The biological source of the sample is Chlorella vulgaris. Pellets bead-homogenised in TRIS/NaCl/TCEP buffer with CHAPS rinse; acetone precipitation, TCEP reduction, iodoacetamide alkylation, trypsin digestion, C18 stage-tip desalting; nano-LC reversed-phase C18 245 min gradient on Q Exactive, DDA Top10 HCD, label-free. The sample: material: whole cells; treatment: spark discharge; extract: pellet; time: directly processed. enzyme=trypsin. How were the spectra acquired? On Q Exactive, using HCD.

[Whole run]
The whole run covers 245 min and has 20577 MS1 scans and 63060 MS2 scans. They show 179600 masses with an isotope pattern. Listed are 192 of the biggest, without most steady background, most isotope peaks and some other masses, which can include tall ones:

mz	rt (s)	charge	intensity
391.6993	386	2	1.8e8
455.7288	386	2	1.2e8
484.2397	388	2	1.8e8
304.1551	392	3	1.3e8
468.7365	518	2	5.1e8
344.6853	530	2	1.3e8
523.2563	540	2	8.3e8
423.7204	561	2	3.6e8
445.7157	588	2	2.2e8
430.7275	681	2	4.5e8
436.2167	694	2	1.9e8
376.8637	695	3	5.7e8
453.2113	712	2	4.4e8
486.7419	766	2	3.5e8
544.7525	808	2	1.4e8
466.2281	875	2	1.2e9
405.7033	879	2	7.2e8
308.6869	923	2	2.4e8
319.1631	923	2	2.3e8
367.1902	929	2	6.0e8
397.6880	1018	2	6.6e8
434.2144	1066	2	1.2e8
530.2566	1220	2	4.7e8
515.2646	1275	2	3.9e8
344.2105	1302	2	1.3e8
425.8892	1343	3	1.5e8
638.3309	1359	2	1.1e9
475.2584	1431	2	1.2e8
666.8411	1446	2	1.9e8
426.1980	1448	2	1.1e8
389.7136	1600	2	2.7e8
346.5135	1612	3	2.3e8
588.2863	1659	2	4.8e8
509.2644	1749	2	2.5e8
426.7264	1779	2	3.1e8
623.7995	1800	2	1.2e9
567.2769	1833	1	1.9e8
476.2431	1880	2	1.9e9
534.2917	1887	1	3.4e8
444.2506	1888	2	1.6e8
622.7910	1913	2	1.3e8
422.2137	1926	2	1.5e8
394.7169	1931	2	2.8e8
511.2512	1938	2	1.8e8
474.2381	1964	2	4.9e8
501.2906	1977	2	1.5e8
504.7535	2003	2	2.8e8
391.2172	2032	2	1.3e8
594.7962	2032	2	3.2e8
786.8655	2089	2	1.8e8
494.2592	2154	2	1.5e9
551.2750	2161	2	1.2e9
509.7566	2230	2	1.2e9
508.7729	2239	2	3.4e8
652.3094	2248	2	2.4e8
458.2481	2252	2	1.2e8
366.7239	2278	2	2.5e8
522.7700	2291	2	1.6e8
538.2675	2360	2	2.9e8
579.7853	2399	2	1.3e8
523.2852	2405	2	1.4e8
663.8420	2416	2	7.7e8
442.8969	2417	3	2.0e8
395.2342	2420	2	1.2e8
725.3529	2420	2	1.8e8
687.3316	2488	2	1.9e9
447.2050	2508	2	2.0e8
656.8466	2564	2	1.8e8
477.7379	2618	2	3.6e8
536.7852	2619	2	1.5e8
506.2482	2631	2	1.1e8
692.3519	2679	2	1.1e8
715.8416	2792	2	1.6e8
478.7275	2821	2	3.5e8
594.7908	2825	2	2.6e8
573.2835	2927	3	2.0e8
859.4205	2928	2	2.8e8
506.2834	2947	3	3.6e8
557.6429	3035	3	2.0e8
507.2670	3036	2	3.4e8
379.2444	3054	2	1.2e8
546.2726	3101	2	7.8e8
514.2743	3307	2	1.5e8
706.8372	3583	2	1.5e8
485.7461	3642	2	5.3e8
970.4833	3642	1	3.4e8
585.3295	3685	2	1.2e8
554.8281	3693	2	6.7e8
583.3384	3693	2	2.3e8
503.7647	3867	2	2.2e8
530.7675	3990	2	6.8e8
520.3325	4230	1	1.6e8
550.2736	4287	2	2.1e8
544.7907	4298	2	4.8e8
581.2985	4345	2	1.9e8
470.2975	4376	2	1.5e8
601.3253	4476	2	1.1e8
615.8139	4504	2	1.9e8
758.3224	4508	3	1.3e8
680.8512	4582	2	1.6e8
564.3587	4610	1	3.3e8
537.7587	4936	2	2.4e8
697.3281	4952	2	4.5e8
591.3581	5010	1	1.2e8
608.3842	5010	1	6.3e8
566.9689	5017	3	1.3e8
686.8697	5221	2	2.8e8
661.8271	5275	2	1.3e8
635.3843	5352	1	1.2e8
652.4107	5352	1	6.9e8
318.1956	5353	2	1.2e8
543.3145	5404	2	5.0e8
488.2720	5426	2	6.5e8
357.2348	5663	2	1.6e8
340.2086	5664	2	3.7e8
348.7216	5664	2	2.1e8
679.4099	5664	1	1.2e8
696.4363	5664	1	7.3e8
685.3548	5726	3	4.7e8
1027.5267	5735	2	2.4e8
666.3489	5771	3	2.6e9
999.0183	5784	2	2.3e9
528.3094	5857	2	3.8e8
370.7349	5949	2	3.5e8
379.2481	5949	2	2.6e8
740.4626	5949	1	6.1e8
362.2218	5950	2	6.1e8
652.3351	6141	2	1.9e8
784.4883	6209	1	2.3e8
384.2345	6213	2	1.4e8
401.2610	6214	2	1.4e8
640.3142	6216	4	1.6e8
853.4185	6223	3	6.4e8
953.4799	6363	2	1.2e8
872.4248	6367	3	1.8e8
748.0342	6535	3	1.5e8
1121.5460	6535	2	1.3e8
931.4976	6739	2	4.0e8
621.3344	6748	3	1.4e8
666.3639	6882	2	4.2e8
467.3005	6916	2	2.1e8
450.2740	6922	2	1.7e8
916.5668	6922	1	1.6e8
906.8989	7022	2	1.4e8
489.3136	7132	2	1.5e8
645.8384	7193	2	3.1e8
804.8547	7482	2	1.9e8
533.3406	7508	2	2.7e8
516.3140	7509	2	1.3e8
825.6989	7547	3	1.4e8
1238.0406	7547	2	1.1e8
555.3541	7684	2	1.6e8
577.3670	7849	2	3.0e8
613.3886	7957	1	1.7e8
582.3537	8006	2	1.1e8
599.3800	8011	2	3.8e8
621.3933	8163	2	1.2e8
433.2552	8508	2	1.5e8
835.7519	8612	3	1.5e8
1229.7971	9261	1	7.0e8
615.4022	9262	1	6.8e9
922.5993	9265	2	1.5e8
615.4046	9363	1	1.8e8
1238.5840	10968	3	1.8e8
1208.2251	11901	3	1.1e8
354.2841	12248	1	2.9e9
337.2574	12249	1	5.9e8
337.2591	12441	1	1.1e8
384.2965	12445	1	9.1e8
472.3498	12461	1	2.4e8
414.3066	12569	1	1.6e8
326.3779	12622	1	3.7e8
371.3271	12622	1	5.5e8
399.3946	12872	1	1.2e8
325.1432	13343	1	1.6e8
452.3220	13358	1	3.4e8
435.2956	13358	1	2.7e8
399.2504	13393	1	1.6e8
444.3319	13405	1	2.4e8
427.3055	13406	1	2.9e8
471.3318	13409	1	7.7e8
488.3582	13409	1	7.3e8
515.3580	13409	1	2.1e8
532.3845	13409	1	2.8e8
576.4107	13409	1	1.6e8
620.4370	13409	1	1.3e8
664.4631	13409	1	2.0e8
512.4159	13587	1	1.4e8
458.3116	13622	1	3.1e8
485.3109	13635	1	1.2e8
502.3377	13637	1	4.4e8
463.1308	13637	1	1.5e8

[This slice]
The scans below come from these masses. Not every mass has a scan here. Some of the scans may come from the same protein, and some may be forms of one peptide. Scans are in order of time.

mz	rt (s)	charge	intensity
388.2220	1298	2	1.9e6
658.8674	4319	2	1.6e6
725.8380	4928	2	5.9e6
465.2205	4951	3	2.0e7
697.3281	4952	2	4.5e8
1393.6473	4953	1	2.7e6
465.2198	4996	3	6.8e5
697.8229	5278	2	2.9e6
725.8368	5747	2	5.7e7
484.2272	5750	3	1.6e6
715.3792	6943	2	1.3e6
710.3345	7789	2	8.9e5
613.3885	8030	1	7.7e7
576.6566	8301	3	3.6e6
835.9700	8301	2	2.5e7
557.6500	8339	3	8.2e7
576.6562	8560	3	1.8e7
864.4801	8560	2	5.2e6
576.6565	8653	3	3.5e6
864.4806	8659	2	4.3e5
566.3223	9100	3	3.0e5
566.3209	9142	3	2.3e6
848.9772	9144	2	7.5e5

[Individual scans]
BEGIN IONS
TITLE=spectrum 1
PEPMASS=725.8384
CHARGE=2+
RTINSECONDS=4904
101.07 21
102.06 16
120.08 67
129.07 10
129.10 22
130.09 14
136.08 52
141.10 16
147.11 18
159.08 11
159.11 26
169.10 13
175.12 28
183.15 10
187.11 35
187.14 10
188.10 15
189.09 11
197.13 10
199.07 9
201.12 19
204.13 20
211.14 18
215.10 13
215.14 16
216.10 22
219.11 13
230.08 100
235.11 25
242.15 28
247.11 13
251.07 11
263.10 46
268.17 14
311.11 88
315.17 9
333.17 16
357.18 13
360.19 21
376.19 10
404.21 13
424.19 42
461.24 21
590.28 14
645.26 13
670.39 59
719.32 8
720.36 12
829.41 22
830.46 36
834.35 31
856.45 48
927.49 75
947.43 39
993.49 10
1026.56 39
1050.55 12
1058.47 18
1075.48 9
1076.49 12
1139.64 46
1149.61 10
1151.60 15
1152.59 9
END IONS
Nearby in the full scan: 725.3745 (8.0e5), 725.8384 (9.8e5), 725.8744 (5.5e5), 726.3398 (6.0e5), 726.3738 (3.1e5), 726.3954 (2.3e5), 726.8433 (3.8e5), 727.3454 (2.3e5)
Peak identities:
147.11,y1
333.17,y2
404.21,y3
461.24,y4
590.28,y5
719.32,y6
834.35,y7
947.43,y8
263.10,b2
376.19,b3
129.10,y1-H2O
130.09,y1-NH3
315.17,y2-H2O
1058.47,y9-NH3
235.11,a2
357.18,DIQ internal
101.07,imm Q
102.06,imm E
120.08,imm F
Proposed peptide: FDIQLDEEGAE[+57.0215]K (confidence 0.75)
Protein: Acyl carrier protein (D9Q98_006087, A0A9D4TX75), if the peptide is right

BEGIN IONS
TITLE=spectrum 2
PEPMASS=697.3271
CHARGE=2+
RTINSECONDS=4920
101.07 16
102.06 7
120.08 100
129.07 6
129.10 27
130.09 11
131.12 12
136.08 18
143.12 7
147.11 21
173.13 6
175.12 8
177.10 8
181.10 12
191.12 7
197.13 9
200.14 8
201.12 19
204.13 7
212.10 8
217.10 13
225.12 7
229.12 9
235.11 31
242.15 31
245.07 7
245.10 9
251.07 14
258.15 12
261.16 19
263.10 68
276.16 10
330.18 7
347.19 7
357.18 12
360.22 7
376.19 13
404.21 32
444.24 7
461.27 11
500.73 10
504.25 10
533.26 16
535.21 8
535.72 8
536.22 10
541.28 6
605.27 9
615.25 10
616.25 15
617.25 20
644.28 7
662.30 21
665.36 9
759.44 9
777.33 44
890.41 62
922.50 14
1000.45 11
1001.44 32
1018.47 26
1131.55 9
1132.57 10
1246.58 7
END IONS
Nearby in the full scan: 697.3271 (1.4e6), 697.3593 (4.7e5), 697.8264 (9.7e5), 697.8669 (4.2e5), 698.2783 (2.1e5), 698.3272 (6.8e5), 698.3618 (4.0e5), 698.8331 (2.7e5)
Peak identities:
147.11,y1
276.16,y2
347.19,y3
404.21,y4
533.26,y5
662.30,y6
777.33,y7
890.41,y8
1018.47,y9
1131.55,y10
1246.58,y11
263.10,b2
376.19,b3
504.25,b4
129.10,y1-H2O
130.09,y1-NH3
258.15,y2-H2O
1000.45,y9-H2O
1001.44,y9-NH3
500.73,y9-H2O(2+)
235.11,a2
129.07,GA internal
201.12,DI-CO internal
229.12,DI internal
242.15,IQ internal
357.18,DIQ internal
101.07,imm Q
102.06,imm E
120.08,imm F
1132.57,y10 13C
Proposed peptide: FDIQLDEEGAEK (confidence 0.99)
Protein: Acyl carrier protein (D9Q98_006087, A0A9D4TX75)
Apparently also in the isolation window: M[+15.9949]PNIYNALTVGGK (2+, m/z 697.36): y2 204.13, y3 261.16, y4 360.22, y5 461.27, y8 759.44, y9 922.50

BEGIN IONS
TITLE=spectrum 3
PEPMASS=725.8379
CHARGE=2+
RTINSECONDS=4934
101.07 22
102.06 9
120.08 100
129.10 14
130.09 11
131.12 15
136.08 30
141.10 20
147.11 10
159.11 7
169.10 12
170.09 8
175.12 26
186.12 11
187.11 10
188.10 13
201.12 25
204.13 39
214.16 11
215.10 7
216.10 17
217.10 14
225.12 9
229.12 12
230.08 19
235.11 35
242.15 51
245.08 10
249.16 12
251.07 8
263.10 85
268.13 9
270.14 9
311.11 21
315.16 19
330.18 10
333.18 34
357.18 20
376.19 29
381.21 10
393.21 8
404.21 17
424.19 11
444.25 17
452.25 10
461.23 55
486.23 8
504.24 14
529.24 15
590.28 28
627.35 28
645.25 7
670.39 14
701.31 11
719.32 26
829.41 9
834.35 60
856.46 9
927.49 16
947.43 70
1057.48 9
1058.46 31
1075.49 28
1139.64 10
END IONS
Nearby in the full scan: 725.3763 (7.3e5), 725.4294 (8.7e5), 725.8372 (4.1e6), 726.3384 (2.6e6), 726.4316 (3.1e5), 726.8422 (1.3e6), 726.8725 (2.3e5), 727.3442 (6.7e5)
Against scan 2, the neutral mass is about 57.02 Da heavier. Shared peaks include that scan's b2, b3, b4 and y1. Moved by the same mass: that scan's y2 to 333.18, y3 to 404.21, y4 to 461.23, y5 to 590.28, y6 to 719.32.
Peak identities:
147.11,y1
333.18,y2
404.21,y3
461.23,y4
590.28,y5
719.32,y6
834.35,y7
947.43,y8
1075.49,y9
263.10,b2
376.19,b3
504.24,b4
129.10,y1-H2O
130.09,y1-NH3
315.16,y2-H2O
701.31,y6-H2O
1057.48,y9-H2O
1058.46,y9-NH3
529.24,y9-H2O(2+)
235.11,a2
201.12,DI-CO internal
214.16,IQ-CO internal
229.12,DI internal
242.15,IQ internal
245.08,DE internal
357.18,DIQ internal
101.07,imm Q
102.06,imm E
120.08,imm F
Proposed peptide: FDIQLDEEGAE[+57.0215]K (confidence 0.55) / FDIQLDEEGAEK[+57.0215] (confidence 0.20)
Protein: Acyl carrier protein (D9Q98_006087, A0A9D4TX75), if the peptide is right

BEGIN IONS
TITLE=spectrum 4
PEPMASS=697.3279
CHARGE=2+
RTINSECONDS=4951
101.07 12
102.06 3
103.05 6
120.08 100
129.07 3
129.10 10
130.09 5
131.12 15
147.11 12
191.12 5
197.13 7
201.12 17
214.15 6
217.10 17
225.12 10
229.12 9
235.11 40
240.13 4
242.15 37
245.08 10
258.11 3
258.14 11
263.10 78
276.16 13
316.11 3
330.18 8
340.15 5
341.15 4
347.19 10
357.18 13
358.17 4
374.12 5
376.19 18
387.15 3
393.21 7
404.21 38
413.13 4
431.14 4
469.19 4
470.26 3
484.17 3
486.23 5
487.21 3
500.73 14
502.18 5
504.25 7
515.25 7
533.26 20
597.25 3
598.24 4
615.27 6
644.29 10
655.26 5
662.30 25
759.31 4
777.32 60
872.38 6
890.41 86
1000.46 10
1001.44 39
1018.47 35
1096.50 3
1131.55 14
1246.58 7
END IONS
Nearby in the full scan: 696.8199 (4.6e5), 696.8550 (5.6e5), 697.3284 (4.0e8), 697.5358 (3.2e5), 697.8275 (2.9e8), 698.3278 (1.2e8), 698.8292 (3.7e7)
The same precursor as scan 2. Recurring here: that scan's y4, y5, y6, y7, y8, y9, y10 and y11.
Peak identities:
147.11,y1
276.16,y2
347.19,y3
404.21,y4
533.26,y5
662.30,y6
777.32,y7
890.41,y8
1018.47,y9
1131.55,y10
1246.58,y11
263.10,b2
376.19,b3
504.25,b4
129.10,y1-H2O
130.09,y1-NH3
258.14,y2-H2O
515.25,y5-H2O
644.29,y6-H2O
759.31,y7-H2O
1000.46,y9-H2O
1001.44,y9-NH3
500.73,y9-H2O(2+)
358.17,b3-H2O
486.23,b4-H2O
235.11,a2
129.07,GA internal
201.12,DI-CO internal
214.15,IQ-CO internal
229.12,DI internal
242.15,IQ internal
245.08,DE internal
258.11,EGA internal
316.11,EEG internal
357.18,DIQ internal
374.12,DEE internal
387.15,EEGA internal
431.14,DEEG internal
470.26,DIQL internal
101.07,imm Q
102.06,imm E
120.08,imm F
Proposed peptide: FDIQLDEEGAEK (confidence 0.99)
Protein: Acyl carrier protein (D9Q98_006087, A0A9D4TX75)

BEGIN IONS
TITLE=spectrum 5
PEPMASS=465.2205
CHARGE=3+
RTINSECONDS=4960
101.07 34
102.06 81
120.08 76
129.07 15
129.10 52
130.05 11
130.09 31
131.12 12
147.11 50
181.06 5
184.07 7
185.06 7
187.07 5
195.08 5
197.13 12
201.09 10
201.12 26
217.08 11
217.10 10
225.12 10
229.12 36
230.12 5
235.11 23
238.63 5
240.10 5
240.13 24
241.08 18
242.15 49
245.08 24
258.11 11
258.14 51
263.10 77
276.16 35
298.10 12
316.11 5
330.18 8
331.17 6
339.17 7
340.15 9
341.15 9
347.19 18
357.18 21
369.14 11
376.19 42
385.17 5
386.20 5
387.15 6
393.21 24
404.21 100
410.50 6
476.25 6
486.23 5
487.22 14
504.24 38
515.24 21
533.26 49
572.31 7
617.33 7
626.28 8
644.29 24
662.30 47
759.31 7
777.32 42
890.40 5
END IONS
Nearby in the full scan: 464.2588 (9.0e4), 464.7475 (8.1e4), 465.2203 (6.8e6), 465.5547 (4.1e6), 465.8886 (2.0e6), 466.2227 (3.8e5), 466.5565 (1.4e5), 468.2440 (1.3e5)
The same neutral mass as scan 2, at another charge. The peaks in common include scan 2's b4, y1, y2, y3, y4, y5, y6 and y7.
Peak identities:
147.11,y1
276.16,y2
347.19,y3
404.21,y4
533.26,y5
662.30,y6
777.32,y7
263.10,b2
376.19,b3
504.24,b4
617.33,b5
129.10,y1-H2O
130.09,y1-NH3
258.14,y2-H2O
386.20,y4-H2O
515.24,y5-H2O
644.29,y6-H2O
759.31,y7-H2O
486.23,b4-H2O
487.22,b4-NH3
235.11,a2
476.25,a4
129.07,GA internal
187.07,EG internal
201.09,AE internal
201.12,DI-CO internal
229.12,DI internal
240.10,EGA-H2O internal
242.15,IQ internal
245.08,DE internal
258.11,EGA internal
298.10,EEG-H2O internal
316.11,EEG internal
357.18,DIQ internal
387.15,EEGA internal
101.07,imm Q
102.06,imm E
120.08,imm F
Proposed peptide: FDIQLDEEGAEK (confidence 0.99)
Protein: Acyl carrier protein (D9Q98_006087, A0A9D4TX75)

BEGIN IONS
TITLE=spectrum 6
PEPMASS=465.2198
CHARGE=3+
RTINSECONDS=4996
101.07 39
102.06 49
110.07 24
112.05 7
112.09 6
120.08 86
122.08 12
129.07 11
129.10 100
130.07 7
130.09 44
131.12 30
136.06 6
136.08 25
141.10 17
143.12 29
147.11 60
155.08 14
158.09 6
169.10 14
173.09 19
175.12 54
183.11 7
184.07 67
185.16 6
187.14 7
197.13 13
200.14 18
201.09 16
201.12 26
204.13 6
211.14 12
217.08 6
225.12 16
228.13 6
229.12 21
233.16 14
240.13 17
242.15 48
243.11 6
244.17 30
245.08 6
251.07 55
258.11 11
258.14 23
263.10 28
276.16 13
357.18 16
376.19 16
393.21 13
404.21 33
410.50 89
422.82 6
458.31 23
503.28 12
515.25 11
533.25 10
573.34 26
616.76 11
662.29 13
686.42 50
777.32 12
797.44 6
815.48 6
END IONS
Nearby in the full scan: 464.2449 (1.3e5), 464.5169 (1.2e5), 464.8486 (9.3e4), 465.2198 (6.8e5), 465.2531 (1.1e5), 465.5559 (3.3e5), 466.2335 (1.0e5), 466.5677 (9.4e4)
Same neutral mass as scan 2, at another charge. Shared peaks include that scan's b2, b3, y1, y2, y4, y5, y6 and y7.
Peak identities:
147.11,y1
276.16,y2
404.21,y4
533.25,y5
662.29,y6
777.32,y7
263.10,b2
376.19,b3
129.10,y1-H2O
130.09,y1-NH3
258.14,y2-H2O
515.25,y5-H2O
258.11,EGA internal
357.18,DIQ internal
101.07,imm Q
102.06,imm E
120.08,imm F
Proposed peptide: FDIQLDEEGAEK (confidence 0.99)
Protein: Acyl carrier protein (D9Q98_006087, A0A9D4TX75)

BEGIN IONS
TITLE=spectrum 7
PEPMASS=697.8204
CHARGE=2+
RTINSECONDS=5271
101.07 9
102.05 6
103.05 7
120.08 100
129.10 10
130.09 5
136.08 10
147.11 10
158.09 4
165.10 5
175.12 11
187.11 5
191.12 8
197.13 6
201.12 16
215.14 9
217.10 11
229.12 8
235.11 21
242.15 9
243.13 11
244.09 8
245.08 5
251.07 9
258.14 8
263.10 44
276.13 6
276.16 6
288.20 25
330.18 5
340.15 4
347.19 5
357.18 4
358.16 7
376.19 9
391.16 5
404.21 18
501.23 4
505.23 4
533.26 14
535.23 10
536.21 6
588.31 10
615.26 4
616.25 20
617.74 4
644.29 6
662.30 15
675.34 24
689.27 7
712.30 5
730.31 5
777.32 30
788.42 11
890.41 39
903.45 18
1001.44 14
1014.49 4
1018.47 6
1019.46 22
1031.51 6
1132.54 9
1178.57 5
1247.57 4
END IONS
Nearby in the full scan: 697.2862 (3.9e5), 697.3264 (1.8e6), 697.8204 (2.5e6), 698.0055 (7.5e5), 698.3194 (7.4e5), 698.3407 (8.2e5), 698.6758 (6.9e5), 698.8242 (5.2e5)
Compared with scan 4, the neutral mass is about 0.98 Da heavier. Recurring here: that scan's b3, y1, y3, y4, y5, y6, y7 and y8. Shifted by that mass: scan 4's b4 to 505.23, y9 to 1019.46, y10 to 1132.54, y11 to 1247.57.
Peak identities:
147.11,y1
347.19,y3
404.21,y4
533.26,y5
662.30,y6
777.32,y7
890.41,y8
1019.46,y9
1132.54,y10
1247.57,y11
263.10,b2
376.19,b3
505.23,b4
129.10,y1-H2O
130.09,y1-NH3
258.14,y2-H2O
644.29,y6-H2O
1001.44,y9-H2O
235.11,a2
201.12,DI-CO internal
215.14,IQ[+0.9840]-CO internal
229.12,DI internal
243.13,IQ[+0.9840] internal
245.08,DE internal
358.16,DIQ[+0.9840] internal
102.05,imm E
120.08,imm F
Proposed peptide: FDIQ[+0.9840]LDEEGAEK (confidence 0.99)
Protein: Acyl carrier protein (D9Q98_006087, A0A9D4TX75)

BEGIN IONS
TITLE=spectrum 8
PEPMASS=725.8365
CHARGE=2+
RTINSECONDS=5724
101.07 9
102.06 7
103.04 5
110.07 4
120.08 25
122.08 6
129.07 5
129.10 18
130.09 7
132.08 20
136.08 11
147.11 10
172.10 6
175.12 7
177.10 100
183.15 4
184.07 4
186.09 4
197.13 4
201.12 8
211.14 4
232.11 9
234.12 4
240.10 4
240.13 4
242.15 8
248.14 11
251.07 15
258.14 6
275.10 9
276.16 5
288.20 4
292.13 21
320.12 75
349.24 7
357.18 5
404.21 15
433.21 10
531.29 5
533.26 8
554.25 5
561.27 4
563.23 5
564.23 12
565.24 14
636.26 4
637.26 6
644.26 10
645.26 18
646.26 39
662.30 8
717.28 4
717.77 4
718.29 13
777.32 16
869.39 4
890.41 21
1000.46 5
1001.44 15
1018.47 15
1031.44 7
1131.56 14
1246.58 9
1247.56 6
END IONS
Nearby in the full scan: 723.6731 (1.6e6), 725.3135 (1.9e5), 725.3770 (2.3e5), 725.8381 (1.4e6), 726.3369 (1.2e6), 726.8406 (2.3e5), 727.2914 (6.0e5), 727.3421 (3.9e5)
Relative to scan 4, this peptide measures about 57.02 Da heavier. The peaks in common include that scan's y4, y5, y6, y7, y8, y9, y10 and y11. Shifted by that mass: that scan's b2 to 320.12, b3 to 433.21, b4 to 561.27.
Peak identities:
147.11,y1
276.16,y2
404.21,y4
533.26,y5
662.30,y6
777.32,y7
890.41,y8
1018.47,y9
1131.56,y10
1246.58,y11
320.12,b2
433.21,b3
561.27,b4
129.10,y1-H2O
130.09,y1-NH3
258.14,y2-H2O
1000.46,y9-H2O
1001.44,y9-NH3
177.10,a1
292.13,a2
129.07,GA internal
242.15,IQ internal
357.18,DIQ internal
101.07,imm Q
102.06,imm E
120.08,imm F
Proposed peptide: [+57.0215]-FDIQLDEEGAEK (confidence 0.85)
Protein: Acyl carrier protein (D9Q98_006087, A0A9D4TX75)

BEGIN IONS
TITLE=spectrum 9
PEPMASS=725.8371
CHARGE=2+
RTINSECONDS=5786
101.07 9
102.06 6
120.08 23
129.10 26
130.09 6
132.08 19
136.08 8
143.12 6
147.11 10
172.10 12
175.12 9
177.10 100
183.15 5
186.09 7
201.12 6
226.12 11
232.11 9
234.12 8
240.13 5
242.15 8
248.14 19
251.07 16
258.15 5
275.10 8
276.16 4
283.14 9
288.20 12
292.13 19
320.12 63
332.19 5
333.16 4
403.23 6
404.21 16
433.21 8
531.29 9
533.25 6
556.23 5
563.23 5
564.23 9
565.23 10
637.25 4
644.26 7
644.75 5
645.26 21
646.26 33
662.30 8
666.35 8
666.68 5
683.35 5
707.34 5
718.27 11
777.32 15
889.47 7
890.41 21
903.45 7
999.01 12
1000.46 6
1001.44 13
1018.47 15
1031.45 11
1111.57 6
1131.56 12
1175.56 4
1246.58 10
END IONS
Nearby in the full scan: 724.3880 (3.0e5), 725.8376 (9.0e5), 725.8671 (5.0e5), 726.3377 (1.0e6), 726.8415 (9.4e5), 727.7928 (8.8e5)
The same precursor as scan 8. Shared peaks include scan 8's y4, y5, y6, y7, y8, y9, y10 and y11.
Peak identities:
147.11,y1
276.16,y2
404.21,y4
533.25,y5
662.30,y6
777.32,y7
890.41,y8
1018.47,y9
1131.56,y10
1246.58,y11
320.12,b2
433.21,b3
129.10,y1-H2O
130.09,y1-NH3
258.15,y2-H2O
1000.46,y9-H2O
1001.44,y9-NH3
177.10,a1
292.13,a2
242.15,IQ internal
101.07,imm Q
102.06,imm E
120.08,imm F
Proposed peptide: [+57.0215]-FDIQLDEEGAEK (confidence 0.85)
Protein: Acyl carrier protein (D9Q98_006087, A0A9D4TX75)

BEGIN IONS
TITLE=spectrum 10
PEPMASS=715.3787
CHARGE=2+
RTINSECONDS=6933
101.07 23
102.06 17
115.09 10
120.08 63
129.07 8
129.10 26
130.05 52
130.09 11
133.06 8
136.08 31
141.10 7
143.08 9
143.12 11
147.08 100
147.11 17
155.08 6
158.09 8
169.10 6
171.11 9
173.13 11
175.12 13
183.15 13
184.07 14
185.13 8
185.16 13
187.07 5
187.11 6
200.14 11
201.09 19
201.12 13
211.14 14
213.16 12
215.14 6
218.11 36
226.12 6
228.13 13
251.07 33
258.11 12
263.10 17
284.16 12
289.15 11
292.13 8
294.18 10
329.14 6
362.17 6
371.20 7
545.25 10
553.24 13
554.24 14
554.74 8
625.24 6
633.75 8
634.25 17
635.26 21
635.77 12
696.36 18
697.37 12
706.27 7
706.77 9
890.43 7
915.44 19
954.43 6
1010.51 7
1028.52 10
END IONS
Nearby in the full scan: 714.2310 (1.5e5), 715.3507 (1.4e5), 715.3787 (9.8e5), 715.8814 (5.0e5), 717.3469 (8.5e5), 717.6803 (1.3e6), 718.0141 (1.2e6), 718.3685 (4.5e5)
Peak identities:
147.08,y1
218.11,y2
289.15,y3
201.12,b2
915.44,b9
1028.52,b10
129.07,y1-H2O
130.05,y1-NH3
201.09,y2-NH3
284.16,b3-H2O
1010.51,b10-H2O
173.13,a2
329.14,QEA internal
371.20,AADL internal
101.07,imm Q
102.06,imm E
Proposed peptide: ISTVQEAADLIAAQ (confidence 0.90)
Protein: Acyl carrier protein (D9Q98_006087, A0A9D4TX75)

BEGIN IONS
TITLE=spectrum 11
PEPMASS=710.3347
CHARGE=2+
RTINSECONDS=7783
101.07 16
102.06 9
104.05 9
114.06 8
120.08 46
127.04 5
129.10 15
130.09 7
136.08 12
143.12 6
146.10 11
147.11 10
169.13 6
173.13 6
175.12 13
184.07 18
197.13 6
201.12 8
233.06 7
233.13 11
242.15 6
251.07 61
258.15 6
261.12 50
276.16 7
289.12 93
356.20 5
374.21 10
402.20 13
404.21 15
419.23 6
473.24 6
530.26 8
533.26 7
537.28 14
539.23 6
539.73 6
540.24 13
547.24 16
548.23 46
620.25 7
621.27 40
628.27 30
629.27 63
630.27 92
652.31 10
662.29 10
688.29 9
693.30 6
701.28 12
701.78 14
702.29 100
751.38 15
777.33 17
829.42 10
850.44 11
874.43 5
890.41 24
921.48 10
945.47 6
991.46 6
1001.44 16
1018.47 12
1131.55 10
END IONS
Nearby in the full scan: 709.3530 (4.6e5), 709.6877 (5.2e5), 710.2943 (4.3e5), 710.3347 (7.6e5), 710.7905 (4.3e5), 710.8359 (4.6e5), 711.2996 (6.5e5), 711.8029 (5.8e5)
Against scan 4, the neutral mass is about 26.01 Da heavier. Shared peaks include scan 4's y2, y4, y5, y6, y7, y8, y9 and y10. Shifted by that mass: scan 4's b2 to 289.12, b3 to 402.20, b4 to 530.26.
Peak identities:
147.11,y1
276.16,y2
404.21,y4
533.26,y5
662.29,y6
777.33,y7
890.41,y8
1018.47,y9
1131.55,y10
289.12,b2
402.20,b3
530.26,b4
129.10,y1-H2O
130.09,y1-NH3
258.15,y2-H2O
1001.44,y9-NH3
146.10,a1
261.12,a2
374.21,a3
101.07,imm Q
102.06,imm E
120.08,imm F
Proposed peptide: [+26.0157]-FDIQLDEEGAEK (confidence 0.85)
Protein: Acyl carrier protein (D9Q98_006087, A0A9D4TX75)

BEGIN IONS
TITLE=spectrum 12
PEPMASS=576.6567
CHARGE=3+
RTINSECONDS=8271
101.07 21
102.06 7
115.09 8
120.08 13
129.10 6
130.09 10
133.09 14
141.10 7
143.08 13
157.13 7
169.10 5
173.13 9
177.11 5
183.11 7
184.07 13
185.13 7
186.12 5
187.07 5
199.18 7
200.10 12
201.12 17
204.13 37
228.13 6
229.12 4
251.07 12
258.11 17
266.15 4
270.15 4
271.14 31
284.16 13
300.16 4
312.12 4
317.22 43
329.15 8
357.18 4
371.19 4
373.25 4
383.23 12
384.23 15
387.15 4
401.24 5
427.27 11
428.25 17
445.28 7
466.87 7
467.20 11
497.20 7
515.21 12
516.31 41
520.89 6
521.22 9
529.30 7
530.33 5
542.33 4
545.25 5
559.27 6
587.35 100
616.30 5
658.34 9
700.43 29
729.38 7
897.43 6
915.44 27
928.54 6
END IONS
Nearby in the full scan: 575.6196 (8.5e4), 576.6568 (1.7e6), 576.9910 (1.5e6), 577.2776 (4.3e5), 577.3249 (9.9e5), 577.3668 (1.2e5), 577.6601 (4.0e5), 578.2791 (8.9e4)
Peak identities: no ion series assigned
Proposed peptide: unidentified

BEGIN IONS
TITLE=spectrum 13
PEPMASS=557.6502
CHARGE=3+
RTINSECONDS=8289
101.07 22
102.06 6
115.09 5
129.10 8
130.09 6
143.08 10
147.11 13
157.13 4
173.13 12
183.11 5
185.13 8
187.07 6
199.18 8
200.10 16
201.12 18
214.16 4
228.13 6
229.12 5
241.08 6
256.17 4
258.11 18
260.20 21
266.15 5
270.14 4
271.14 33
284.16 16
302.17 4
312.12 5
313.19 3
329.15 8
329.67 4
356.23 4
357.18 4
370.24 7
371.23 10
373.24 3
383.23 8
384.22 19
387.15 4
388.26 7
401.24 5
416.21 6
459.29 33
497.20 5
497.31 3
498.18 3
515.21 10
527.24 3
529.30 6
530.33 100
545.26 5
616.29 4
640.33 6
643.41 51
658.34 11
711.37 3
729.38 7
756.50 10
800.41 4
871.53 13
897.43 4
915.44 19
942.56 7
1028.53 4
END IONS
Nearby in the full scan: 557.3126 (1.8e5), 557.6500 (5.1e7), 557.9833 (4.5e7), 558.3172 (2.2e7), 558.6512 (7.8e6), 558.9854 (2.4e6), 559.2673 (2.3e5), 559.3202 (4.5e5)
Against scan 10, this peptide measures about 241.19 Da heavier. Shared peaks include scan 10's b2, b9 and b10. Shifted by that mass: that scan's y1 to 388.26 (y3 here), y2 to 459.29 (y4 here), y3 to 530.33 (y5 here).
Peak identities:
147.11,y1
260.20,y2
388.26,y3
459.29,y4
530.33,y5
643.41,y6
756.50,y7
871.53,y8
942.56,y9
201.12,b2
302.17,b3
401.24,b4
529.30,b5
658.34,b6
729.38,b7
800.41,b8
915.44,b9
1028.53,b10
129.10,y1-H2O
130.09,y1-NH3
370.24,y3-H2O
371.23,y3-NH3
183.11,b2-H2O
284.16,b3-H2O
383.23,b4-H2O
640.33,b6-H2O
711.37,b7-H2O
897.43,b9-H2O
173.13,a2
373.24,a4
115.09,AA-CO internal
143.08,AA internal
157.13,IA-CO internal
185.13,IA internal
187.07,AD internal
200.10,AQ internal
228.13,VQ internal
229.12,DL internal
256.17,IAA internal
258.11,QE internal
271.14,AAQ internal
313.19,AQI internal
329.15,QEA internal
357.18,VQE internal
384.22,IAAQ internal
387.15,EAAD internal
416.21,STVQ internal
101.07,imm Q
102.06,imm E
Proposed peptide: ISTVQEAADLIAAQIK (confidence 0.99)
Protein: Acyl carrier protein (D9Q98_006087, A0A9D4TX75)

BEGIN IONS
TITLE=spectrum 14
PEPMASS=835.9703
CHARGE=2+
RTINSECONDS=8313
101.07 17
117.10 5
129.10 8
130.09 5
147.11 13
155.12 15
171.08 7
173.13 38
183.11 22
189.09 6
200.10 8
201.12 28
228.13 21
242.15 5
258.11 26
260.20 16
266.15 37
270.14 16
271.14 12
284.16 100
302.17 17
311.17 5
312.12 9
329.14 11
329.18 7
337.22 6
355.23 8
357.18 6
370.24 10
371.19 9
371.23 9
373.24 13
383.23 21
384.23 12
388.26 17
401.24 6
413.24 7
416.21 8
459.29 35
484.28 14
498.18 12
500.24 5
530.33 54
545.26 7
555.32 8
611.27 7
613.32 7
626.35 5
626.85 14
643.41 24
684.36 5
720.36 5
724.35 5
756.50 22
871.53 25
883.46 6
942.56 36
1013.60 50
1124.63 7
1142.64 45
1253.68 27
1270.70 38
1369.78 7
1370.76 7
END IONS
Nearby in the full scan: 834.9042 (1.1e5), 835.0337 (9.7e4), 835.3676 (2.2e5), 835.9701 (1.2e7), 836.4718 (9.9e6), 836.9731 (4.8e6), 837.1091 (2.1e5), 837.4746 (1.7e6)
The same neutral mass as scan 13, at another charge and at about the same time. The peaks in common include that scan's y2, y3, y4, y5, y6, y7, y8 and y9.
Peak identities:
147.11,y1
260.20,y2
388.26,y3
459.29,y4
530.33,y5
643.41,y6
756.50,y7
871.53,y8
942.56,y9
1013.60,y10
1142.64,y11
1270.70,y12
1369.78,y13
201.12,b2
302.17,b3
401.24,b4
129.10,y1-H2O
130.09,y1-NH3
370.24,y3-H2O
371.23,y3-NH3
1124.63,y11-H2O
1253.68,y12-NH3
626.85,y12-H2O(2+)
183.11,b2-H2O
284.16,b3-H2O
383.23,b4-H2O
173.13,a2
373.24,a4
171.08,ST-H2O internal
189.09,ST internal
200.10,AQ internal
228.13,VQ internal
242.15,QI internal
258.11,QE internal
271.14,AAQ internal
311.17,TVQ-H2O internal
329.14,QEA internal
329.18,TVQ internal
357.18,VQE internal
371.19,AADL internal
384.23,IAAQ internal
416.21,STVQ internal
101.07,imm Q
Proposed peptide: ISTVQEAADLIAAQIK (confidence 0.99)
Protein: Acyl carrier protein (D9Q98_006087, A0A9D4TX75)

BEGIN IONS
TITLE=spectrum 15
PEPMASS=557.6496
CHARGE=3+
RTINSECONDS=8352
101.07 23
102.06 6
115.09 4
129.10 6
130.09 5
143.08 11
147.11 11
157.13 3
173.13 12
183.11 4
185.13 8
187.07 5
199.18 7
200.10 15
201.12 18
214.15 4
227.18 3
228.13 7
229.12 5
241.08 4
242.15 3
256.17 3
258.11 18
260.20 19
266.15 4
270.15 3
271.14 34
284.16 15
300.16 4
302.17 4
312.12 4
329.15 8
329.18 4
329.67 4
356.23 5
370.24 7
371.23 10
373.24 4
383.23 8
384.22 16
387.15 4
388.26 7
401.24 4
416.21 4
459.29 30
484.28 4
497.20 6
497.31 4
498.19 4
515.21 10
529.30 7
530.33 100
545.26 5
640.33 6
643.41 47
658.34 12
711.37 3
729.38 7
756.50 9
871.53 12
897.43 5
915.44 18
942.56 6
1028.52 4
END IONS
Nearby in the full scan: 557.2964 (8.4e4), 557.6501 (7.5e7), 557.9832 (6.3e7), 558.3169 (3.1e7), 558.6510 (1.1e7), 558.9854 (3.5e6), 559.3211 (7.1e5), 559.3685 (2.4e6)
Same neutral mass as scan 14, in a different charge state. Recurring here: scan 14's y2, y3, y4, y5, y6, y7, y8 and y9.
Peak identities:
147.11,y1
260.20,y2
388.26,y3
459.29,y4
530.33,y5
643.41,y6
756.50,y7
871.53,y8
942.56,y9
201.12,b2
302.17,b3
401.24,b4
529.30,b5
658.34,b6
729.38,b7
915.44,b9
1028.52,b10
129.10,y1-H2O
130.09,y1-NH3
370.24,y3-H2O
371.23,y3-NH3
183.11,b2-H2O
284.16,b3-H2O
383.23,b4-H2O
640.33,b6-H2O
711.37,b7-H2O
897.43,b9-H2O
173.13,a2
373.24,a4
115.09,AA-CO internal
143.08,AA internal
157.13,IA-CO internal
185.13,IA internal
187.07,AD internal
199.18,LI-CO internal
200.10,AQ internal
214.15,QI-CO internal
227.18,LI internal
228.13,VQ internal
229.12,DL internal
242.15,QI internal
256.17,IAA internal
258.11,QE internal
271.14,AAQ internal
300.16,ADL internal
329.15,QEA internal
329.18,TVQ internal
384.22,IAAQ internal
387.15,EAAD internal
416.21,STVQ internal
101.07,imm Q
102.06,imm E
Proposed peptide: ISTVQEAADLIAAQIK (confidence 0.99)
Protein: Acyl carrier protein (D9Q98_006087, A0A9D4TX75)

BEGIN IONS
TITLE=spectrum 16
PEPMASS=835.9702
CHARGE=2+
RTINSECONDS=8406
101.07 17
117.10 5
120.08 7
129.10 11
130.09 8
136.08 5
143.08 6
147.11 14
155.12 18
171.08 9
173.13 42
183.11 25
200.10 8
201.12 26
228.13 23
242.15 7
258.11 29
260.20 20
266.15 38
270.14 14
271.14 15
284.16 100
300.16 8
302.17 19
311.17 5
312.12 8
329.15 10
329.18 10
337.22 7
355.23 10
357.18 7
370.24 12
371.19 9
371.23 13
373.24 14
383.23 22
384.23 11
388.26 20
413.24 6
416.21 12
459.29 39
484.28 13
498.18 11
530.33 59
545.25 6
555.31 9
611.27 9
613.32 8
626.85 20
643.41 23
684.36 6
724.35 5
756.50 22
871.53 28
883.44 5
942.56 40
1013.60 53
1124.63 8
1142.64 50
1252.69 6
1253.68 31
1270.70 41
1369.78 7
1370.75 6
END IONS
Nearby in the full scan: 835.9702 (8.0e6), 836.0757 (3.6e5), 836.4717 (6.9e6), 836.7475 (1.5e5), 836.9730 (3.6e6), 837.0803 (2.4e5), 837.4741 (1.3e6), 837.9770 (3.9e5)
Same precursor as scan 14, but 2 min later. Recurring here: scan 14's y6, y7, y8, y9, y10, y11, y12 and y13.
Peak identities:
147.11,y1
260.20,y2
388.26,y3
459.29,y4
530.33,y5
643.41,y6
756.50,y7
871.53,y8
942.56,y9
1013.60,y10
1142.64,y11
1270.70,y12
1369.78,y13
201.12,b2
302.17,b3
129.10,y1-H2O
130.09,y1-NH3
370.24,y3-H2O
371.23,y3-NH3
1124.63,y11-H2O
1252.69,y12-H2O
1253.68,y12-NH3
626.85,y12-H2O(2+)
183.11,b2-H2O
284.16,b3-H2O
383.23,b4-H2O
173.13,a2
143.08,AA internal
200.10,AQ internal
228.13,VQ internal
242.15,QI internal
258.11,QE internal
271.14,AAQ internal
300.16,ADL internal
311.17,TVQ-H2O internal
329.15,QEA internal
329.18,TVQ internal
357.18,VQE internal
371.19,AADL internal
384.23,IAAQ internal
413.24,ADLI internal
416.21,STVQ internal
101.07,imm Q
Proposed peptide: ISTVQEAADLIAAQIK (confidence 0.99)
Protein: Acyl carrier protein (D9Q98_006087, A0A9D4TX75)

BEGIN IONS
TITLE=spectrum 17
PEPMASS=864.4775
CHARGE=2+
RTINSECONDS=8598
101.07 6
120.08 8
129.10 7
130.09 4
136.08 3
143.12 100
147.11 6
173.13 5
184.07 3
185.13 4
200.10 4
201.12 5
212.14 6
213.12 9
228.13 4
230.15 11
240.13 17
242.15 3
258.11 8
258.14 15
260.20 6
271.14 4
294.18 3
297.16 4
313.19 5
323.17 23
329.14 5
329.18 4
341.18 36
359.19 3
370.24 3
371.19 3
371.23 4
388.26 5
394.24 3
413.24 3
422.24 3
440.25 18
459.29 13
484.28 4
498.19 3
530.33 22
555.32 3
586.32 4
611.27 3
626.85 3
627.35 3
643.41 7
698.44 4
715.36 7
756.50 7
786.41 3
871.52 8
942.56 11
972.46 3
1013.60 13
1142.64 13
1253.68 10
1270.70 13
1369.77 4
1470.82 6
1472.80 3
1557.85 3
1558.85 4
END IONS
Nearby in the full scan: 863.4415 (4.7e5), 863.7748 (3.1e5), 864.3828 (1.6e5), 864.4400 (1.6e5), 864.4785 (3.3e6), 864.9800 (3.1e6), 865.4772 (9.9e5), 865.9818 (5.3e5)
Compared with scan 13, the neutral mass is about 57.01 Da heavier. Shared peaks include scan 13's y2, y3, y4, y5, y6, y7, y8 and y9. Moved by the same mass: that scan's b5 to 586.32, b6 to 715.36, b7 to 786.41, b9 to 972.46.
Peak identities:
147.11,y1
260.20,y2
388.26,y3
459.29,y4
530.33,y5
643.41,y6
756.50,y7
871.52,y8
942.56,y9
1013.60,y10
1142.64,y11
1270.70,y12
1369.77,y13
1470.82,y14
1557.85,y15
258.14,b2
359.19,b3
586.32,b5
715.36,b6
786.41,b7
972.46,b9
129.10,y1-H2O
130.09,y1-NH3
370.24,y3-H2O
371.23,y3-NH3
1253.68,y12-NH3
626.85,y12-H2O(2+)
240.13,b2-H2O
341.18,b3-H2O
440.25,b4-H2O
143.12,a1
230.15,a2
173.13,TV-CO internal
185.13,IA internal
200.10,AQ internal
201.12,TV internal
228.13,VQ internal
242.15,QI internal
258.11,QE internal
271.14,AAQ internal
313.19,AQI internal
329.14,QEA internal
329.18,TVQ internal
371.19,AADL internal
413.24,ADLI internal
101.07,imm Q
627.35,y12-H2O(2+) 13C
1558.85,y15 13C
Proposed peptide: [+57.0215]-ISTVQEAADLIAAQIK (confidence 0.85)
Protein: Acyl carrier protein (D9Q98_006087, A0A9D4TX75)

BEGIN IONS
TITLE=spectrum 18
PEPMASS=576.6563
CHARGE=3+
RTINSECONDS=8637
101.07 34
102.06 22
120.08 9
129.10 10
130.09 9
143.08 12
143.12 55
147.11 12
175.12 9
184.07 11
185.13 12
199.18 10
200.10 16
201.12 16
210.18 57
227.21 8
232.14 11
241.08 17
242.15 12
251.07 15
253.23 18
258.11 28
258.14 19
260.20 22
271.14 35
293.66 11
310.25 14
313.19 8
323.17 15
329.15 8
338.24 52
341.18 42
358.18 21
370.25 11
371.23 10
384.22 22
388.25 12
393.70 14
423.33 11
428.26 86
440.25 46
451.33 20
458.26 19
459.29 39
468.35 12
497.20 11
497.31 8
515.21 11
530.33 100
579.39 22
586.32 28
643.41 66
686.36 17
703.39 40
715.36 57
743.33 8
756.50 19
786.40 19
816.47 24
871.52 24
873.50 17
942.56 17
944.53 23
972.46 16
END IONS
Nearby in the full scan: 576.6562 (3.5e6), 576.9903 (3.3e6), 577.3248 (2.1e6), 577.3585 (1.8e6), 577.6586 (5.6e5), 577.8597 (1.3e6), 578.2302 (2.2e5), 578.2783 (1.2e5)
The same neutral mass as scan 17, at another charge. The peaks in common include that scan's y2, y3, y4, y5, y6, y7, y8 and y9.
Peak identities:
147.11,y1
260.20,y2
388.25,y3
459.29,y4
530.33,y5
643.41,y6
756.50,y7
871.52,y8
942.56,y9
258.14,b2
458.26,b4
586.32,b5
715.36,b6
786.40,b7
972.46,b9
129.10,y1-H2O
130.09,y1-NH3
371.23,y3-NH3
341.18,b3-H2O
440.25,b4-H2O
143.12,a1
143.08,AA internal
185.13,IA internal
200.10,AQ internal
201.12,TV internal
242.15,QI internal
258.11,QE internal
271.14,AAQ internal
313.19,AQI internal
329.15,QEA internal
384.22,IAAQ internal
101.07,imm Q
102.06,imm E
Proposed peptide: [+57.0215]-ISTVQEAADLIAAQIK (confidence 0.65)
Protein: Acyl carrier protein (D9Q98_006087, A0A9D4TX75), if the peptide is right

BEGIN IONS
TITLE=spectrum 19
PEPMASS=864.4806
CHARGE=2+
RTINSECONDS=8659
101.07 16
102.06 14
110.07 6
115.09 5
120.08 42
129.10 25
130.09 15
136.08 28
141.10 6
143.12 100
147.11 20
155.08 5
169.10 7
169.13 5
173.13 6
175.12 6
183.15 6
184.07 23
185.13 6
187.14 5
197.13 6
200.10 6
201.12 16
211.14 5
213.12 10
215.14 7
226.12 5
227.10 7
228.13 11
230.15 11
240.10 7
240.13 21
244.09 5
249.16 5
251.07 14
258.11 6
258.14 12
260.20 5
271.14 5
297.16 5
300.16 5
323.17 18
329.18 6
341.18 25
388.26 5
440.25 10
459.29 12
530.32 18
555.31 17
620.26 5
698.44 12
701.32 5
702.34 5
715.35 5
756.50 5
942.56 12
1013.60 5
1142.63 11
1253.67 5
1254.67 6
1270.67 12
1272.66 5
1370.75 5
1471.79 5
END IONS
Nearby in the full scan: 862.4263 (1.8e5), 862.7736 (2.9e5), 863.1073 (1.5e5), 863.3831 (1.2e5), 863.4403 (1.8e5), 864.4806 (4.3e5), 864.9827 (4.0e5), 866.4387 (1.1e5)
The same precursor as scan 17. Shared peaks include scan 17's y2, y3, y4, y5, y7, y9, y10 and y11.
Peak identities:
147.11,y1
260.20,y2
388.26,y3
459.29,y4
530.32,y5
756.50,y7
942.56,y9
1013.60,y10
1142.63,y11
258.14,b2
715.35,b6
129.10,y1-H2O
130.09,y1-NH3
1253.67,y12-NH3
240.13,b2-H2O
341.18,b3-H2O
440.25,b4-H2O
143.12,a1
230.15,a2
173.13,TV-CO internal
185.13,IA internal
200.10,AQ internal
201.12,TV internal
228.13,VQ internal
240.10,QE-H2O internal
258.11,QE internal
271.14,AAQ internal
300.16,ADL internal
329.18,TVQ internal
101.07,imm Q
102.06,imm E
1254.67,y12-NH3 13C
Proposed peptide: [+57.0215]-ISTVQEAADLIAAQIK (confidence 0.70)
Protein: Acyl carrier protein (D9Q98_006087, A0A9D4TX75), if the peptide is right

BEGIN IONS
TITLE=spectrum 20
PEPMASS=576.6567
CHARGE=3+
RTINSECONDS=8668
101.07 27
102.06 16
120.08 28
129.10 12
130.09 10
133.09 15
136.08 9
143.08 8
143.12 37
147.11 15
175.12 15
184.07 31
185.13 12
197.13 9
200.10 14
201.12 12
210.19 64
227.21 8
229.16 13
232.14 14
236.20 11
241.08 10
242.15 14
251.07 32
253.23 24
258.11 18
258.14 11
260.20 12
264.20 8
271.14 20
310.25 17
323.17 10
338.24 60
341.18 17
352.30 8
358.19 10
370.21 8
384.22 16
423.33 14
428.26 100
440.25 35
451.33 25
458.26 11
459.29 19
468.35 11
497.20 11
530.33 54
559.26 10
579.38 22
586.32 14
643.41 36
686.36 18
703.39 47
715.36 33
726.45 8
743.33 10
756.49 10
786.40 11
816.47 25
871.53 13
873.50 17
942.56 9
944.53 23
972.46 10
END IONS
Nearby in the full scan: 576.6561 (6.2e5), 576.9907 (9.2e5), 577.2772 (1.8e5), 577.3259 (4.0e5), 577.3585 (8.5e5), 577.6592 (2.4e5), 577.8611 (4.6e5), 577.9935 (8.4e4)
The same neutral mass as scan 17, at another charge. Shared peaks include scan 17's y1, y2, y4, y5, y6, y7, y8 and y9.
Peak identities:
147.11,y1
260.20,y2
459.29,y4
530.33,y5
643.41,y6
756.49,y7
871.53,y8
942.56,y9
258.14,b2
458.26,b4
586.32,b5
715.36,b6
786.40,b7
972.46,b9
129.10,y1-H2O
130.09,y1-NH3
341.18,b3-H2O
440.25,b4-H2O
143.12,a1
258.11,AAD internal
271.14,AAQ internal
384.22,IAAQ internal
101.07,imm Q
102.06,imm E
Proposed peptide: [+57.0215]-ISTVQEAADLIAAQIK (confidence 0.65)
Protein: Acyl carrier protein (D9Q98_006087, A0A9D4TX75), if the peptide is right

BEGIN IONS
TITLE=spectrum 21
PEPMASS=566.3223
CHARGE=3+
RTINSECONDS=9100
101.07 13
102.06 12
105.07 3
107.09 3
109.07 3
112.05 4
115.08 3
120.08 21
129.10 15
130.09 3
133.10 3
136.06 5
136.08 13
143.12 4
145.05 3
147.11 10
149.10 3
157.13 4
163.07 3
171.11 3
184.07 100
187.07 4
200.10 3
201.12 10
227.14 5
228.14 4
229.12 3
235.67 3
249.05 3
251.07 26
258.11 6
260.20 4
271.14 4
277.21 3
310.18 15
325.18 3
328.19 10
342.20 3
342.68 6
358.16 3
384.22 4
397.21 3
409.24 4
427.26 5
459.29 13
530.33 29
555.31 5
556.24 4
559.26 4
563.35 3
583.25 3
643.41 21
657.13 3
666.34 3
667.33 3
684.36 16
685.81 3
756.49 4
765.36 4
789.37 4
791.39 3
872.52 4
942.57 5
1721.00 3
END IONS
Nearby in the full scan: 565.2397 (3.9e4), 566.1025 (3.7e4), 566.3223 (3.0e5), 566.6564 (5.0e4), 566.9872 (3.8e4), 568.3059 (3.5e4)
Against scan 13, the neutral mass is about 26.02 Da heavier. Shared peaks include scan 13's y1, y2, y4, y5, y6, y7 and y9. Moved by the same mass: scan 13's b2 to 227.14, b3 to 328.19, b4 to 427.26, b5 to 555.31, b6 to 684.36.
Peak identities:
147.11,y1
260.20,y2
459.29,y4
530.33,y5
643.41,y6
756.49,y7
942.57,y9
227.14,b2
328.19,b3
427.26,b4
555.31,b5
684.36,b6
129.10,y1-H2O
130.09,y1-NH3
310.18,b3-H2O
409.24,b4-H2O
666.34,b6-H2O
667.33,b6-NH3
258.11,AAD internal
271.14,AAQ internal
342.20,DLI internal
384.22,IAAQ internal
101.07,imm Q
102.06,imm E
Proposed peptide: [+26.0157]-ISTVQEAADLIAAQIK (confidence 0.85)
Protein: Acyl carrier protein (D9Q98_006087, A0A9D4TX75)

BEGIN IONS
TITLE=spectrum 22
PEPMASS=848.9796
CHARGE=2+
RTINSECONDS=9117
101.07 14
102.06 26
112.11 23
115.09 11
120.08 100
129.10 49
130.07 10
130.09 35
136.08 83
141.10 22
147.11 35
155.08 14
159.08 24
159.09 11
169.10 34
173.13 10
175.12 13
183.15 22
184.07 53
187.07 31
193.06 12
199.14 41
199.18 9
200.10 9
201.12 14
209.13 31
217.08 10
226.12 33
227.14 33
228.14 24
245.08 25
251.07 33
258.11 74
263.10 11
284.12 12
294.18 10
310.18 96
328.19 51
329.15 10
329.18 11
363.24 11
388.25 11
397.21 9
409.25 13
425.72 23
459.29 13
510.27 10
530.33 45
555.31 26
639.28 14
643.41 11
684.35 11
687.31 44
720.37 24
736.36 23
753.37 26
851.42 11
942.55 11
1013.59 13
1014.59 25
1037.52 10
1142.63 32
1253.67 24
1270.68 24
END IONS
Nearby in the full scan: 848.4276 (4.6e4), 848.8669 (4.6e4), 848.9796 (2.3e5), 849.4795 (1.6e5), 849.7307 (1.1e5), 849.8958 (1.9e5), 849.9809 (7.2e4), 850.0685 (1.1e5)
Same neutral mass as scan 21, in a different charge state and at about the same time. Recurring here: scan 21's b3, b5, b6, y1, y4, y5, y6 and y9.
Peak identities:
147.11,y1
388.25,y3
459.29,y4
530.33,y5
643.41,y6
942.55,y9
1013.59,y10
1142.63,y11
1270.68,y12
227.14,b2
328.19,b3
555.31,b5
684.35,b6
129.10,y1-H2O
130.09,y1-NH3
1253.67,y12-NH3
209.13,b2-H2O
310.18,b3-H2O
409.25,b4-H2O
1037.52,b10-NH3
112.11,a1
199.14,a2
258.11,AAD internal
329.15,QEA internal
329.18,TVQ internal
101.07,imm Q
102.06,imm E
Proposed peptide: [+26.0157]-ISTVQEAADLIAAQIK (confidence 0.90)
Protein: Acyl carrier protein (D9Q98_006087, A0A9D4TX75)

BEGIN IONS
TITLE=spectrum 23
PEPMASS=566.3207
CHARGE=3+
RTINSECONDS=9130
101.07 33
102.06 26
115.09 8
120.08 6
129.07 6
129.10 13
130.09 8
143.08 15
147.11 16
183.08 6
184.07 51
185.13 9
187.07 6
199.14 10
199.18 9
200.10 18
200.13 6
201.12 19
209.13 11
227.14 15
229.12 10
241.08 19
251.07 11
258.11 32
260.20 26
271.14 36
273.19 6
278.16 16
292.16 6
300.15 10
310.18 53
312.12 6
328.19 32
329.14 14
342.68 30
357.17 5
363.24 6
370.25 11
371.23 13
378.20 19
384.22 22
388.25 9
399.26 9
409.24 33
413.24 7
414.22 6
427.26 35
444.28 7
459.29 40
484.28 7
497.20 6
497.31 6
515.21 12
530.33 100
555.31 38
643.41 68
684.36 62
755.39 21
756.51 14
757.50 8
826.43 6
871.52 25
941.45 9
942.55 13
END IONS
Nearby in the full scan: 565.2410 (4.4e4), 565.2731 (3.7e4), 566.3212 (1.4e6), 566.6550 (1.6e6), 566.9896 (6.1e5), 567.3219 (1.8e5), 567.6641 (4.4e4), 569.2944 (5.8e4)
The same neutral mass as scan 22, at another charge and at about the same time. Shared peaks include that scan's b3, b5, b6, y1, y3, y4, y5 and y6.
Peak identities:
147.11,y1
260.20,y2
388.25,y3
459.29,y4
530.33,y5
643.41,y6
871.52,y8
227.14,b2
328.19,b3
427.26,b4
555.31,b5
684.36,b6
755.39,b7
826.43,b8
941.45,b9
129.10,y1-H2O
130.09,y1-NH3
370.25,y3-H2O
371.23,y3-NH3
209.13,b2-H2O
310.18,b3-H2O
409.24,b4-H2O
199.14,a2
399.26,a4
115.09,AA-CO internal
143.08,AA internal
185.13,IA internal
187.07,AD internal
200.10,AQ internal
201.12,TV internal
229.12,DL internal
258.11,QE internal
271.14,AAQ internal
300.15,ADL internal
329.14,QEA internal
357.17,VQE internal
384.22,IAAQ internal
413.24,ADLI internal
101.07,imm Q
102.06,imm E
Proposed peptide: [+26.0157]-ISTVQEAADLIAAQIK (confidence 0.90)
Protein: Acyl carrier protein (D9Q98_006087, A0A9D4TX75)

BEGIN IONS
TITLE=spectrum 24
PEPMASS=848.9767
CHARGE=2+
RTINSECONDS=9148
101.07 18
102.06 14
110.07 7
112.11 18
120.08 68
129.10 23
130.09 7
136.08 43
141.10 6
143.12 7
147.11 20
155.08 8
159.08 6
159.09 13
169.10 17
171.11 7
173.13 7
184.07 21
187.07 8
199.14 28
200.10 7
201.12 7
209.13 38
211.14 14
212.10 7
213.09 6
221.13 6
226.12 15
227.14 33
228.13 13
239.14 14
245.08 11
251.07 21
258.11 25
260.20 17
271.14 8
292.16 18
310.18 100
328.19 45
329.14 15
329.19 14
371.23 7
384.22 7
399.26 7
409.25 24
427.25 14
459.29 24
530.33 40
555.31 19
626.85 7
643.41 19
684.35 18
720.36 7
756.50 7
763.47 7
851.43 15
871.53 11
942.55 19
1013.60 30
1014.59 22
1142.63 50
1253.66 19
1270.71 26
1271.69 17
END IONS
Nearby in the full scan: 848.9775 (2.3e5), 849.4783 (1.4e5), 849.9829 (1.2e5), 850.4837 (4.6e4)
Same neutral mass as scan 23, in a different charge state and at about the same time. The peaks in common include that scan's b5, b6, y1, y2, y4, y5, y6 and y8.
Peak identities:
147.11,y1
260.20,y2
459.29,y4
530.33,y5
643.41,y6
756.50,y7
871.53,y8
942.55,y9
1013.60,y10
1142.63,y11
1270.71,y12
227.14,b2
328.19,b3
427.25,b4
555.31,b5
684.35,b6
129.10,y1-H2O
130.09,y1-NH3
371.23,y3-NH3
1253.66,y12-NH3
626.85,y12-H2O(2+)
209.13,b2-H2O
310.18,b3-H2O
409.25,b4-H2O
112.11,a1
199.14,a2
399.26,a4
159.08,AD-CO internal
173.13,TV-CO internal
187.07,AD internal
200.10,AQ internal
201.12,TV internal
228.13,VQ internal
258.11,QE internal
271.14,AAQ internal
329.14,QEA internal
384.22,IAAQ internal
101.07,imm Q
102.06,imm E
Proposed peptide: [+26.0157]-ISTVQEAADLIAAQIK (confidence 0.90)
Protein: Acyl carrier protein (D9Q98_006087, A0A9D4TX75)

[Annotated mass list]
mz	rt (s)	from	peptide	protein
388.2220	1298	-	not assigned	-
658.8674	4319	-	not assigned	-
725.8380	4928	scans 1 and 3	FDIQLDEEGAE[+57.0215]K (uncertain)	Acyl carrier protein (A0A9D4TX75), if the peptide is right
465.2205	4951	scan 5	FDIQLDEEGAEK	Acyl carrier protein (A0A9D4TX75)
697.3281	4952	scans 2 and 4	FDIQLDEEGAEK	Acyl carrier protein (A0A9D4TX75)
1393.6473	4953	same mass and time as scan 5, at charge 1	FDIQLDEEGAEK	Acyl carrier protein (A0A9D4TX75)
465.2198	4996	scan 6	FDIQLDEEGAEK	Acyl carrier protein (A0A9D4TX75)
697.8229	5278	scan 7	FDIQ[+0.9840]LDEEGAEK	Acyl carrier protein (A0A9D4TX75)
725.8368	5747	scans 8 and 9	[+57.0215]-FDIQLDEEGAEK	Acyl carrier protein (A0A9D4TX75)
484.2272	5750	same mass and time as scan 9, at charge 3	[+57.0215]-FDIQLDEEGAEK	Acyl carrier protein (A0A9D4TX75)
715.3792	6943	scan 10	ISTVQEAADLIAAQ	Acyl carrier protein (A0A9D4TX75)
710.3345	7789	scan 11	[+26.0157]-FDIQLDEEGAEK	Acyl carrier protein (A0A9D4TX75)
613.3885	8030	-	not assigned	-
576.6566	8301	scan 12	not assigned	-
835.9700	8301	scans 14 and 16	ISTVQEAADLIAAQIK	Acyl carrier protein (A0A9D4TX75)
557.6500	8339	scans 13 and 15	ISTVQEAADLIAAQIK	Acyl carrier protein (A0A9D4TX75)
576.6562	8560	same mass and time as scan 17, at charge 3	[+57.0215]-ISTVQEAADLIAAQIK	Acyl carrier protein (A0A9D4TX75)
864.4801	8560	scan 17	[+57.0215]-ISTVQEAADLIAAQIK	Acyl carrier protein (A0A9D4TX75)
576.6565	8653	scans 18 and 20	[+57.0215]-ISTVQEAADLIAAQIK (uncertain)	Acyl carrier protein (A0A9D4TX75), if the peptide is right
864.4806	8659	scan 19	[+57.0215]-ISTVQEAADLIAAQIK (uncertain)	Acyl carrier protein (A0A9D4TX75), if the peptide is right
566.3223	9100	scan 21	[+26.0157]-ISTVQEAADLIAAQIK	Acyl carrier protein (A0A9D4TX75)
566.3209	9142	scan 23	[+26.0157]-ISTVQEAADLIAAQIK	Acyl carrier protein (A0A9D4TX75)
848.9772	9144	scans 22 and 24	[+26.0157]-ISTVQEAADLIAAQIK	Acyl carrier protein (A0A9D4TX75)

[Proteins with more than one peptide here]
- Scans 2, 4, 5, 6, 7, 8, 9, 10, 11, 13, 14, 15, 16, 17, 21, 22, 23 and 24: 3 peptides of Acyl carrier protein (D9Q98_006087, A0A9D4TX75). These scans cover residues 87-114 of its 114 residues. Scans 1, 3, 18, 19 and 20 may belong here too.